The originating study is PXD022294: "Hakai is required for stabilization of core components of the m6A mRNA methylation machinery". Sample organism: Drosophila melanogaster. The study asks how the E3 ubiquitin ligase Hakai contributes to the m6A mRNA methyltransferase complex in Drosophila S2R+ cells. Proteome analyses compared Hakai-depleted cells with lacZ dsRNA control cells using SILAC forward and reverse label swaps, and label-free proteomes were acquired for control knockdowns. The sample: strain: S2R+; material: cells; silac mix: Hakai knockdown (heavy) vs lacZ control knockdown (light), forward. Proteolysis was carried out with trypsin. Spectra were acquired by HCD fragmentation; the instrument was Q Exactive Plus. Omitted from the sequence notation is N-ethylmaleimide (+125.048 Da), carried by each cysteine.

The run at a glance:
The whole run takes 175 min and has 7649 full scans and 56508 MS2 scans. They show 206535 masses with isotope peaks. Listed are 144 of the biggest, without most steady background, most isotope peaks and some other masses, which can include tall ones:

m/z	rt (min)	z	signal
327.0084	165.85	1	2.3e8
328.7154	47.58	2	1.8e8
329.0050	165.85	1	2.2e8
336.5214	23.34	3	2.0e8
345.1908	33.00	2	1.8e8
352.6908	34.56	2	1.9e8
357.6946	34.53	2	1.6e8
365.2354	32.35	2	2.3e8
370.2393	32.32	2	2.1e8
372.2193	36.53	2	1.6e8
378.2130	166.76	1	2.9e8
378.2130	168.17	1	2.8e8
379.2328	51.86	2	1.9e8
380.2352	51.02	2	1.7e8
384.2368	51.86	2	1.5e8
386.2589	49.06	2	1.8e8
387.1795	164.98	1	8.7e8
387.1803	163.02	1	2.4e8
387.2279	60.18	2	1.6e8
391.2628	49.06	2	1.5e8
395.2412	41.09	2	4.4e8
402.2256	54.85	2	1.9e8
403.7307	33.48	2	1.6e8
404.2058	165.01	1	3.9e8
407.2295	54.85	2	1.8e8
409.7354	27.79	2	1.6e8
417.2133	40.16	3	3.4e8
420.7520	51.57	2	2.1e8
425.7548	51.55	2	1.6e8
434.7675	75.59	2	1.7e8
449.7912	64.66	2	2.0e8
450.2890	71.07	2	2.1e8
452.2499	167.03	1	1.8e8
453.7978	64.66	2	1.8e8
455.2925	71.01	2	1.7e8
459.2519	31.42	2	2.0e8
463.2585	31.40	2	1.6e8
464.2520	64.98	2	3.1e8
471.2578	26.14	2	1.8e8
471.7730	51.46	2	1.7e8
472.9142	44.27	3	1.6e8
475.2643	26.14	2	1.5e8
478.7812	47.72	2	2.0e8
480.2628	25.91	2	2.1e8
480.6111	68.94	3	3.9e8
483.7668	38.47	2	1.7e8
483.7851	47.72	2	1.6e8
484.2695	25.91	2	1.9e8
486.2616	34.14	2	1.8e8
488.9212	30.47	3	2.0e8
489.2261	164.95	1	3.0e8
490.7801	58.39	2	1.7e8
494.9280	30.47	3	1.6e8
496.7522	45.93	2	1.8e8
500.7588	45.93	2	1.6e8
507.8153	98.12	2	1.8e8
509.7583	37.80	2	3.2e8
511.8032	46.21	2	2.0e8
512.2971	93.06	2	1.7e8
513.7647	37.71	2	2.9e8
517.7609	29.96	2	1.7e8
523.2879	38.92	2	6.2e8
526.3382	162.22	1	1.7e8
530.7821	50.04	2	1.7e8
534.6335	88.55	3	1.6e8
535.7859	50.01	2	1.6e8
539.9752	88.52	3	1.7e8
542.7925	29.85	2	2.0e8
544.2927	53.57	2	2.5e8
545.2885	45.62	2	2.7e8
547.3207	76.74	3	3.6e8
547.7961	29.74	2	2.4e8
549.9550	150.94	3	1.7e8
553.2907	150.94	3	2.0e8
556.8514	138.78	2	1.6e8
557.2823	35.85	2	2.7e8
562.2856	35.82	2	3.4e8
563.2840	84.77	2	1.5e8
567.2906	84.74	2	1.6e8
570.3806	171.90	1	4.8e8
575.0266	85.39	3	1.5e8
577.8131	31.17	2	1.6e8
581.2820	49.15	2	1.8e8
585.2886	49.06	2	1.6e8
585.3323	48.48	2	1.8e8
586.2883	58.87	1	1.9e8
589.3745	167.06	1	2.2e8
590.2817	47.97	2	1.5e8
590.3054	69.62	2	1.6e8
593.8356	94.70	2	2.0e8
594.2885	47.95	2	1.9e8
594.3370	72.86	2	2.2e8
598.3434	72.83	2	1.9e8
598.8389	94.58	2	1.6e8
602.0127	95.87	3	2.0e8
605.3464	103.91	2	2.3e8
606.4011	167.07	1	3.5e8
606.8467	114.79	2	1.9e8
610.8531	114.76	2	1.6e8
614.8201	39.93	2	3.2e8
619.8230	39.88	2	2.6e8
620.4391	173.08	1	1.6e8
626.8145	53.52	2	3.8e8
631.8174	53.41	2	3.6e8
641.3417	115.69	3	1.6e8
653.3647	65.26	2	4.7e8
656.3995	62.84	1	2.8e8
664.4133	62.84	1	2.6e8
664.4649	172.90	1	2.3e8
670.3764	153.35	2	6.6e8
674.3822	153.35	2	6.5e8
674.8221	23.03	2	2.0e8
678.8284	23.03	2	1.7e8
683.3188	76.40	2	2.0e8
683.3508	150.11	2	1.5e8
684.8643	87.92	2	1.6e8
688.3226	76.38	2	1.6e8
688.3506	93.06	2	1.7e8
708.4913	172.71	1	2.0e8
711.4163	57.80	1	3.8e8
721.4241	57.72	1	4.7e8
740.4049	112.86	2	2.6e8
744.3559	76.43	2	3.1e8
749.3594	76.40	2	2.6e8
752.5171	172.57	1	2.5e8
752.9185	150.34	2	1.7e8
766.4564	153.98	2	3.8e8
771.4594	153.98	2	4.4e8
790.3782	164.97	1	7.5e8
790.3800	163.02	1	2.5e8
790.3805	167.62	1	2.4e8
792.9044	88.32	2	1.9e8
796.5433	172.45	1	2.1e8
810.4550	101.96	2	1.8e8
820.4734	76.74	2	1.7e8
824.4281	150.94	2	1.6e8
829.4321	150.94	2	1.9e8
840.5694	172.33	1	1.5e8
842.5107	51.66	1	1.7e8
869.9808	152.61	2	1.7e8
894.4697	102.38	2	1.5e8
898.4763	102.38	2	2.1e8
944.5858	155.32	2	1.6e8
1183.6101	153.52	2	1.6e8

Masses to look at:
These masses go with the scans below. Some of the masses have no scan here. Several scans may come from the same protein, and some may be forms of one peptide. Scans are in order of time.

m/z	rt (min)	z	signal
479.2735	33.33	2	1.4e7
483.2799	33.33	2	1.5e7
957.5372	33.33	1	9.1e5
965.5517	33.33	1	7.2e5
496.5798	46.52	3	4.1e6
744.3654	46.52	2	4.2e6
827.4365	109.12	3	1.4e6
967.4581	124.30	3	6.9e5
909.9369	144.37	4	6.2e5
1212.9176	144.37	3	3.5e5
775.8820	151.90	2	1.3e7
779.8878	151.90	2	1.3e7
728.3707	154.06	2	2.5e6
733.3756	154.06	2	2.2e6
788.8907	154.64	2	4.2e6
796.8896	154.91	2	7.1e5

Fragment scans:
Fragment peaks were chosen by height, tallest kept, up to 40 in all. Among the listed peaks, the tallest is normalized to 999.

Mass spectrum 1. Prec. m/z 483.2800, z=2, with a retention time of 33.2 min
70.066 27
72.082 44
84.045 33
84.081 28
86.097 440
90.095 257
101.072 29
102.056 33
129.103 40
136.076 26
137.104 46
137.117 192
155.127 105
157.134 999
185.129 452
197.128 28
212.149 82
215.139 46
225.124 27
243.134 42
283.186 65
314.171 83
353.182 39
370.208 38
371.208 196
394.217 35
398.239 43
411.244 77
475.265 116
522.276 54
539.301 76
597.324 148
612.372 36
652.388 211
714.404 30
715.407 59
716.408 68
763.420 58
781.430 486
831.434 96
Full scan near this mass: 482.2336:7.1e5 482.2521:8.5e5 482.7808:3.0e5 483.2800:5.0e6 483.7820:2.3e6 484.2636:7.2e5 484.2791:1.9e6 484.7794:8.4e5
Match: AIELQQAGK[+8.0142]
Confidence: secure, 99%
Runners-up: none
Source protein: AT28824p (Pgm2a, Q86NU8)
Ion assignments:
84.045: imm(E-H2O)
86.097: imm(L/I)
101.072: imm(Q)
102.056: imm(E)
137.117: y(1)-H2O
155.127: y(1)
157.134: a(2)
185.129: b(2)
212.149: y(2)
215.139: internal-IE-CO
225.124: internal-IE-H2O
243.134: internal-IE
283.186: y(3)
314.171: b(3)
370.208: internal-LQQ
394.217: y(4)-NH3
411.244: y(4)
522.276: y(5)-NH3
539.301: y(5)
652.388: y(6)
763.420: y(7)-H2O
781.430: y(7)

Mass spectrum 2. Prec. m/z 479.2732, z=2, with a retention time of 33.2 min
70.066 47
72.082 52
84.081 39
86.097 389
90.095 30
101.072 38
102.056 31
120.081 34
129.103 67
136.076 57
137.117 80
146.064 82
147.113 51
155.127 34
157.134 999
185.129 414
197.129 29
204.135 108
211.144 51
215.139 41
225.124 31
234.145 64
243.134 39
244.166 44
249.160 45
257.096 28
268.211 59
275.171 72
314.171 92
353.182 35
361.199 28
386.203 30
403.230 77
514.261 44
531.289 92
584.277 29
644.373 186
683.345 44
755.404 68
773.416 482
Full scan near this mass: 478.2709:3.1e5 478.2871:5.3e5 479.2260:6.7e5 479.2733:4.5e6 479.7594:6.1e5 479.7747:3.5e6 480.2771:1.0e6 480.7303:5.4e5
Compared with scan 1, this peptide measures about 8.01 Da lighter. The peaks in common include that scan's b(2) and b(3). Moved by the same mass: that scan's y(1) to 147.113, y(2) to 204.135, y(3) to 275.171, y(4) to 403.230, y(5) to 531.289.
Match: AIELQQAGK
Confidence: secure, 98%
Runners-up: none
Source protein: AT28824p (Pgm2a, Q86NU8)
Ion assignments:
84.081: imm(K-NH3)
86.097: imm(L/I)
101.072: imm(Q)
102.056: imm(E)
129.103: y(1)-H2O
147.113: y(1)
157.134: a(2)
185.129: b(2)
204.135: y(2)
215.139: internal-IE-CO
225.124: internal-IE-H2O
243.134: internal-IE
275.171: y(3)
314.171: b(3)
386.203: y(4)-NH3
403.230: y(4)
514.261: y(5)-NH3
531.289: y(5)
644.373: y(6)
755.404: y(7)-H2O
773.416: y(7)

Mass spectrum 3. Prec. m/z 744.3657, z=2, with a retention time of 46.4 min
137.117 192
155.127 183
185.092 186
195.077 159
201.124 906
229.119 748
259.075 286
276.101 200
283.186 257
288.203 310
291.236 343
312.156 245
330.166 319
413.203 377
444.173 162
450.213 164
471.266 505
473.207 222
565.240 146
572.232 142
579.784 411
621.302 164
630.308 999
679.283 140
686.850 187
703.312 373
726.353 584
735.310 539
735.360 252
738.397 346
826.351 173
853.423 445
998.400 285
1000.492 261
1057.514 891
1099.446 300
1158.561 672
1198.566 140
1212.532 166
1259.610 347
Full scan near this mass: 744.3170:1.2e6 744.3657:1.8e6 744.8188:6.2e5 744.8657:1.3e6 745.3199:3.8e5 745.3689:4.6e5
Match: DLTTGFDSSTGDK[+8.0142]K[+8.0142]
Confidence: secure, 99%
Runners-up: none
Source protein: AT28824p (Pgm2a, Q86NU8)
Ion assignments:
137.117: y(1)-H2O
155.127: y(1)
201.124: a(2)
229.119: b(2)
291.236: y(2)
312.156: b(3)-H2O
330.166: b(3)
413.203: b(4)-H2O
579.784: y(11)²⁺
621.302: y(12)-H2O²⁺
630.308: y(12)²⁺
686.850: y(13)²⁺
735.360: precursor-H2O²⁺
738.397: y(7)
853.423: y(8)
1000.492: y(9)
1057.514: y(10)
1158.561: y(11)
1259.610: y(12)

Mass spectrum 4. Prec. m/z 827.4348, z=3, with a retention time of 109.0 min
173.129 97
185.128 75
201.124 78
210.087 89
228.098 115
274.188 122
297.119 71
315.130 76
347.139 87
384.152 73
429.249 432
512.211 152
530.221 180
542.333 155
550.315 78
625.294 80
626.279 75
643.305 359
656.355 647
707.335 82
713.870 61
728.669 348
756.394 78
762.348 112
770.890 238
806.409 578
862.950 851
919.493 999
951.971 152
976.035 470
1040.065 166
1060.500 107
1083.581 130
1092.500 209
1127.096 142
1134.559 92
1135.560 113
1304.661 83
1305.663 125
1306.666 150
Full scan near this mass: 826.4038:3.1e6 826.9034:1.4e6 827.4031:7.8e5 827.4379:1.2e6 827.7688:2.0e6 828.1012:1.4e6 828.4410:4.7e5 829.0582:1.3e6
Match: [+42.0106]-ANSSQIILANDPDADRLAVAEVR
Confidence: probable, 85%
Runners-up: none
Source protein: AT28824p (Pgm2a, Q86NU8)
Ion assignments:
185.128: internal-LA
210.087: b(2)-H2O
228.098: b(2)
274.188: y(2)
297.119: b(3)-H2O
315.130: b(3)
384.152: b(4)-H2O
512.211: b(5)-H2O
530.221: b(5)
550.315: y(10)²⁺
625.294: b(6)-H2O
626.279: b(6)-NH3
643.305: b(6)
656.355: y(12)²⁺
713.870: y(13)²⁺
756.394: b(7)
770.890: y(14)²⁺
806.409: y(15)²⁺
862.950: y(16)²⁺
919.493: y(17)²⁺
976.035: y(18)²⁺
1040.065: y(19)²⁺
1083.581: y(20)²⁺
1127.096: y(21)²⁺

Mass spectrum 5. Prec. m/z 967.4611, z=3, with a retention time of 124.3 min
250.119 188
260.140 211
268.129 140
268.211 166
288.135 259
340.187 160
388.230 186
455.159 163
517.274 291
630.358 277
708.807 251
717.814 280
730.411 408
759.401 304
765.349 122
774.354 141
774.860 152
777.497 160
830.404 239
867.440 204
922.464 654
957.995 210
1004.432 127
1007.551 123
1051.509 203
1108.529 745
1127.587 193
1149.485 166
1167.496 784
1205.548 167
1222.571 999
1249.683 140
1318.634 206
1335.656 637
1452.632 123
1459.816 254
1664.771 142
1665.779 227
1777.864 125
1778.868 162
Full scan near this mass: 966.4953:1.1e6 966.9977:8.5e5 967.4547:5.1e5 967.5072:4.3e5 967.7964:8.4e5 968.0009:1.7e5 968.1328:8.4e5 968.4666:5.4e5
Match: TWDEGKADTYPTSILNGEYEIENVR
Confidence: secure, 99%
Runners-up: none
Source protein: AT28824p (Pgm2a, Q86NU8)
Ion assignments:
260.140: a(2)
288.135: b(2)
388.230: y(3)
517.274: y(4)
630.358: y(5)
717.814: b(13)-H2O²⁺
759.401: y(6)
774.354: b(14)-H2O²⁺
774.860: b(14)-H2O²⁺ M+1
867.440: y(15)²⁺
922.464: y(7)
1004.432: b(9)
1051.509: y(8)
1108.529: y(9)
1149.485: b(10)-H2O
1167.496: b(10)
1205.548: y(10)-NH3
1222.571: y(10)
1318.634: y(11)-NH3
1335.656: y(11)
1452.632: b(13)

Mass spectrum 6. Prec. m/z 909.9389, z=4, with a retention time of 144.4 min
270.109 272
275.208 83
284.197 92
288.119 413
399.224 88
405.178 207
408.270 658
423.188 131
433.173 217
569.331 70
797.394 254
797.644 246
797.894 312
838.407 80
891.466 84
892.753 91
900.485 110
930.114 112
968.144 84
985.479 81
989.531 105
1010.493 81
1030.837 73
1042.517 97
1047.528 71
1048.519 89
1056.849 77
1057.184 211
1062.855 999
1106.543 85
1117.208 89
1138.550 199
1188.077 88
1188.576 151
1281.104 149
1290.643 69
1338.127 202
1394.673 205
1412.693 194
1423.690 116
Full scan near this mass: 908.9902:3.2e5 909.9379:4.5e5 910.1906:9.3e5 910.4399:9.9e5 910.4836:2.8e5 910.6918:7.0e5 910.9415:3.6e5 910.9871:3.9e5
Match: ADTYPTSILNGEYEIENVRDLTTGFDSSTGDKK
Confidence: probable, 90%
Runners-up: none
Source protein: AT28824p (Pgm2a, Q86NU8)
Ion assignments:
270.109: b(3)-H2O
275.208: y(2)
288.119: b(3)
399.224: internal-PTSI
433.173: b(4)-H2O
930.114: y(25)³⁺
985.479: y(18)²⁺
1062.855: y(29)³⁺
1106.543: y(20)²⁺
1117.208: y(30)³⁺
1188.077: y(21)²⁺
1188.576: b(21)-H2O²⁺
1281.104: y(23)²⁺
1338.127: y(24)²⁺
1394.673: y(25)²⁺

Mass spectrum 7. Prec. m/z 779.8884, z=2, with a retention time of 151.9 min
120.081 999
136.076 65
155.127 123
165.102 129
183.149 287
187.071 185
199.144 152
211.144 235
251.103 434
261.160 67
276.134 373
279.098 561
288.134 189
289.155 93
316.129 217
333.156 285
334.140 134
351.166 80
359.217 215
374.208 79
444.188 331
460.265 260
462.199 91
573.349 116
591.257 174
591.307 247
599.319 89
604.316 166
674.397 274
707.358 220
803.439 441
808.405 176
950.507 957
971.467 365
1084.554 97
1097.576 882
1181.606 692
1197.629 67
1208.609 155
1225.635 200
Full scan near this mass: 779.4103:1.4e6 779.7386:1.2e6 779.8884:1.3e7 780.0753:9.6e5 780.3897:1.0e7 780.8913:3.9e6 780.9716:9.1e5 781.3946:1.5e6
Match: EGFQFFETLTGFK[+8.0142]
Confidence: secure, 99%
Runners-up: none
Source protein: AT28824p (Pgm2a, Q86NU8)
Ion assignments:
120.081: imm(F)
155.127: y(1)
187.071: b(2)
276.134: internal-FQ
316.129: b(3)-H2O
333.156: internal-GFQ
334.140: b(3)
359.217: y(3)
444.188: b(4)-H2O
460.265: y(4)
462.199: b(4)
573.349: y(5)
591.257: b(5)-H2O
604.316: y(10)-H2O²⁺
674.397: y(6)
803.439: y(7)
950.507: y(8)
1097.576: y(9)
1208.609: y(10)-NH3
1225.635: y(10)

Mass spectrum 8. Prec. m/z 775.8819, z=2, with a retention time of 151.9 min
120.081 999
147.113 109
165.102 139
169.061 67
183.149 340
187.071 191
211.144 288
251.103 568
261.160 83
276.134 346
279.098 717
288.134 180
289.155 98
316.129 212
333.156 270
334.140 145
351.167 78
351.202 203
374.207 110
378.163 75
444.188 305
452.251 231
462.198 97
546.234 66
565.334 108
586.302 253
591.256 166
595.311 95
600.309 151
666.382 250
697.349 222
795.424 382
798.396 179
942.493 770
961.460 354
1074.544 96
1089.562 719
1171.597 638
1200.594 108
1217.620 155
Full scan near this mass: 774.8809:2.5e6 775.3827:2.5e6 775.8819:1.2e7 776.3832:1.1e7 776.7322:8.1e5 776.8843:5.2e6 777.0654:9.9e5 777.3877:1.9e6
Against scan 7, this peptide measures about 8.01 Da lighter. Recurring here: scan 7's b(2), b(3) and b(4). Moved by the same mass: scan 7's y(1) to 147.113, y(3) to 351.202, y(4) to 452.251, y(5) to 565.334, y(6) to 666.382.
Match: EGFQFFETLTGFK
Confidence: secure, 99%
Runners-up: none
Source protein: AT28824p (Pgm2a, Q86NU8)
Ion assignments:
120.081: imm(F)
147.113: y(1)
169.061: b(2)-H2O
187.071: b(2)
276.134: internal-FQ
316.129: b(3)-H2O
333.156: internal-GFQ
334.140: b(3)
351.202: y(3)
378.163: internal-FET
444.188: b(4)-H2O
452.251: y(4)
462.198: b(4)
565.334: y(5)
591.256: b(5)-H2O
600.309: y(10)-H2O²⁺
666.382: y(6)
795.424: y(7)
942.493: y(8)
1089.562: y(9)
1200.594: y(10)-NH3
1217.620: y(10)

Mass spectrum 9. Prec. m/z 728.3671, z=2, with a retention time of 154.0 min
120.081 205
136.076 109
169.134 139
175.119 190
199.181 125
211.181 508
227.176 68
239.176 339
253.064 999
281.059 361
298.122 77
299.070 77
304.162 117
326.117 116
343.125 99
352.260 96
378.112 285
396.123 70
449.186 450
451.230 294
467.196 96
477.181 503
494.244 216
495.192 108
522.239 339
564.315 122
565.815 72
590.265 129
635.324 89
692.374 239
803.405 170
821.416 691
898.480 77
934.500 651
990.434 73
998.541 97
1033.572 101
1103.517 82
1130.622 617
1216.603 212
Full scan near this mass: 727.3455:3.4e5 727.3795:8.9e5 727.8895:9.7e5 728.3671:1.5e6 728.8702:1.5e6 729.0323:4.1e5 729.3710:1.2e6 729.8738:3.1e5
Match: CPPVIEQIFER
Confidence: probable, 90%
Runners-up: none
Source protein: AT28824p (Pgm2a, Q86NU8)
Ion assignments:
120.081: imm(F)
175.119: y(1)
298.122: a(2)
304.162: y(2)
326.117: b(2)
451.230: y(3)
494.244: a(4)
522.239: b(4)
564.315: y(4)
565.815: y(9)²⁺
635.324: b(5)
692.374: y(5)
803.405: y(6)-H2O
821.416: y(6)
934.500: y(7)
1033.572: y(8)
1130.622: y(9)

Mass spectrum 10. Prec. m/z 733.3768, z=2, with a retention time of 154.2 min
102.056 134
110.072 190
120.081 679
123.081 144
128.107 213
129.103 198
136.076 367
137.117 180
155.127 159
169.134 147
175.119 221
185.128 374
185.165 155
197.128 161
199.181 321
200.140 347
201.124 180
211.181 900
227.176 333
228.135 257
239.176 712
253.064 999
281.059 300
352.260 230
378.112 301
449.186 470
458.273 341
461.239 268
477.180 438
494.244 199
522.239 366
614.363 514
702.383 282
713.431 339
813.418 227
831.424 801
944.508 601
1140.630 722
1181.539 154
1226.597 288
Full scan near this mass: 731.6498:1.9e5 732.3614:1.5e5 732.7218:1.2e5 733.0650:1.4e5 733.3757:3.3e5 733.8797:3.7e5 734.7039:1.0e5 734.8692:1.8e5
Against scan 9, this peptide measures about 10.02 Da heavier. Shared peaks include that scan's b(4). Moved by the same mass: that scan's y(3) to 461.239, y(5) to 702.383, y(6) to 831.424, y(7) to 944.508, y(9) to 1140.630.
Match: CPPVIEQIFER[+10.0083]
Confidence: secure, 99%
Runners-up: none
Source protein: AT28824p (Pgm2a, Q86NU8)
Ion assignments:
102.056: imm(E)
120.081: imm(F)
185.128: y(1)
461.239: y(3)
494.244: a(4)
522.239: b(4)
702.383: y(5)
813.418: y(6)-H2O
831.424: y(6)
944.508: y(7)
1140.630: y(9)

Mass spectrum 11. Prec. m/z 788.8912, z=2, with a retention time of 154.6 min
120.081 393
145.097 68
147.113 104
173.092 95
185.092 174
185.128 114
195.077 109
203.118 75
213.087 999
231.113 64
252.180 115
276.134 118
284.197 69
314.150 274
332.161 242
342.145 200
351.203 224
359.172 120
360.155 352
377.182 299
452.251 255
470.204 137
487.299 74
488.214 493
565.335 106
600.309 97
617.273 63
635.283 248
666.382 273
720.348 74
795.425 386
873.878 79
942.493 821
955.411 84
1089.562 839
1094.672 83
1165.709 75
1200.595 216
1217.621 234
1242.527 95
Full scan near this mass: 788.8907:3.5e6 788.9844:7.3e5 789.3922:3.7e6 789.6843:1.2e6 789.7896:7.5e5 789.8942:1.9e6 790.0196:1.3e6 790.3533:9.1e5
Relative to scan 8, this peptide measures about 26.02 Da heavier. Shared peaks include scan 8's y(3), y(4), y(5), y(6), y(7), y(8), y(9) and y(10). Moved by the same mass: that scan's b(2) to 213.087, b(3) to 360.155, b(4) to 488.214.
Match: [+26.0157]-EGFQFFETLTGFK
Confidence: probable, 85%
Runners-up: none
Source protein: AT28824p (Pgm2a, Q86NU8)
Ion assignments:
120.081: imm(F)
147.113: y(1)
185.092: a(2)
195.077: b(2)-H2O
213.087: b(2)
276.134: internal-FQ
332.161: a(3)
342.145: b(3)-H2O
351.203: y(3)
360.155: b(3)
452.251: y(4)
470.204: b(4)-H2O
488.214: b(4)
565.335: y(5)
600.309: y(10)-H2O²⁺
617.273: b(5)-H2O
635.283: b(5)
666.382: y(6)
795.425: y(7)
942.493: y(8)
1089.562: y(9)
1200.595: y(10)-NH3
1217.621: y(10)

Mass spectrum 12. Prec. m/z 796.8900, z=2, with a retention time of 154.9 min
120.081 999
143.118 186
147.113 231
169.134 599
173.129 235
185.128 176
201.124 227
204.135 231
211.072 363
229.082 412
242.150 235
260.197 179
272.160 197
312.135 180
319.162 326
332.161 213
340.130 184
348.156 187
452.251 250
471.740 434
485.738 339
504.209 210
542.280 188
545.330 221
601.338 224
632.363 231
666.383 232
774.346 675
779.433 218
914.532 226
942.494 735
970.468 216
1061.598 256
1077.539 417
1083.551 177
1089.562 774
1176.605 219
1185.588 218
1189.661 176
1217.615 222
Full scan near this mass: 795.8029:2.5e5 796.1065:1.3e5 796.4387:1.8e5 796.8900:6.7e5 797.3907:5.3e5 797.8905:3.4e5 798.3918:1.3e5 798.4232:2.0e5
Relative to scan 8, the neutral mass is about 42.02 Da heavier. Shared peaks include scan 8's y(1), y(4), y(6), y(8), y(9) and y(10). Moved by the same mass: scan 8's b(2) to 229.082, b(4) to 504.209.
Match: [+42.0106]-EGFQFFETLTGFK
Confidence: probable, 85%
Runners-up: none
Source protein: AT28824p (Pgm2a, Q86NU8)
Ion assignments:
120.081: imm(F)
147.113: y(1)
211.072: b(2)-H2O
229.082: b(2)
272.160: internal-LTG
348.156: a(3)
452.251: y(4)
504.209: b(4)
666.383: y(6)
942.494: y(8)
1089.562: y(9)
1217.615: y(10)

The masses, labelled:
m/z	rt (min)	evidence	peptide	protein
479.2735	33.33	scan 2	AIELQQAGK	Pgm2a
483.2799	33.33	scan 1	AIELQQAGK[+8.0142]	Pgm2a
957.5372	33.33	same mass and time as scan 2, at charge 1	AIELQQAGK	Pgm2a
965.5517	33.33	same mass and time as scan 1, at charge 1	AIELQQAGK[+8.0142]	Pgm2a
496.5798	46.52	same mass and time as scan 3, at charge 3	DLTTGFDSSTGDK[+8.0142]K[+8.0142]	Pgm2a
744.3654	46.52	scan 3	DLTTGFDSSTGDK[+8.0142]K[+8.0142]	Pgm2a
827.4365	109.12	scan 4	[+42.0106]-ANSSQIILANDPDADRLAVAEVR	Pgm2a
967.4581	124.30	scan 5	TWDEGKADTYPTSILNGEYEIENVR	Pgm2a
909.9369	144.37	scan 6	ADTYPTSILNGEYEIENVRDLTTGFDSSTGDKK	Pgm2a
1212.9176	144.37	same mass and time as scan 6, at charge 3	ADTYPTSILNGEYEIENVRDLTTGFDSSTGDKK	Pgm2a
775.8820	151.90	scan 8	EGFQFFETLTGFK	Pgm2a
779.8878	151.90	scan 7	EGFQFFETLTGFK[+8.0142]	Pgm2a
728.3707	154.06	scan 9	CPPVIEQIFER	Pgm2a
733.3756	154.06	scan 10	CPPVIEQIFER[+10.0083]	Pgm2a
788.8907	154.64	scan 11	[+26.0157]-EGFQFFETLTGFK	Pgm2a
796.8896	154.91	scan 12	[+42.0106]-EGFQFFETLTGFK	Pgm2a

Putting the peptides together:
- Scans 1, 2, 3, 4, 5, 6, 7, 8, 9, 10, 11 and 12: 7 peptides of AT28824p (Pgm2a, Q86NU8). These scans cover residues 338-360, 416-428, 434-442, 512-522 and 525-563 of its 642 residues.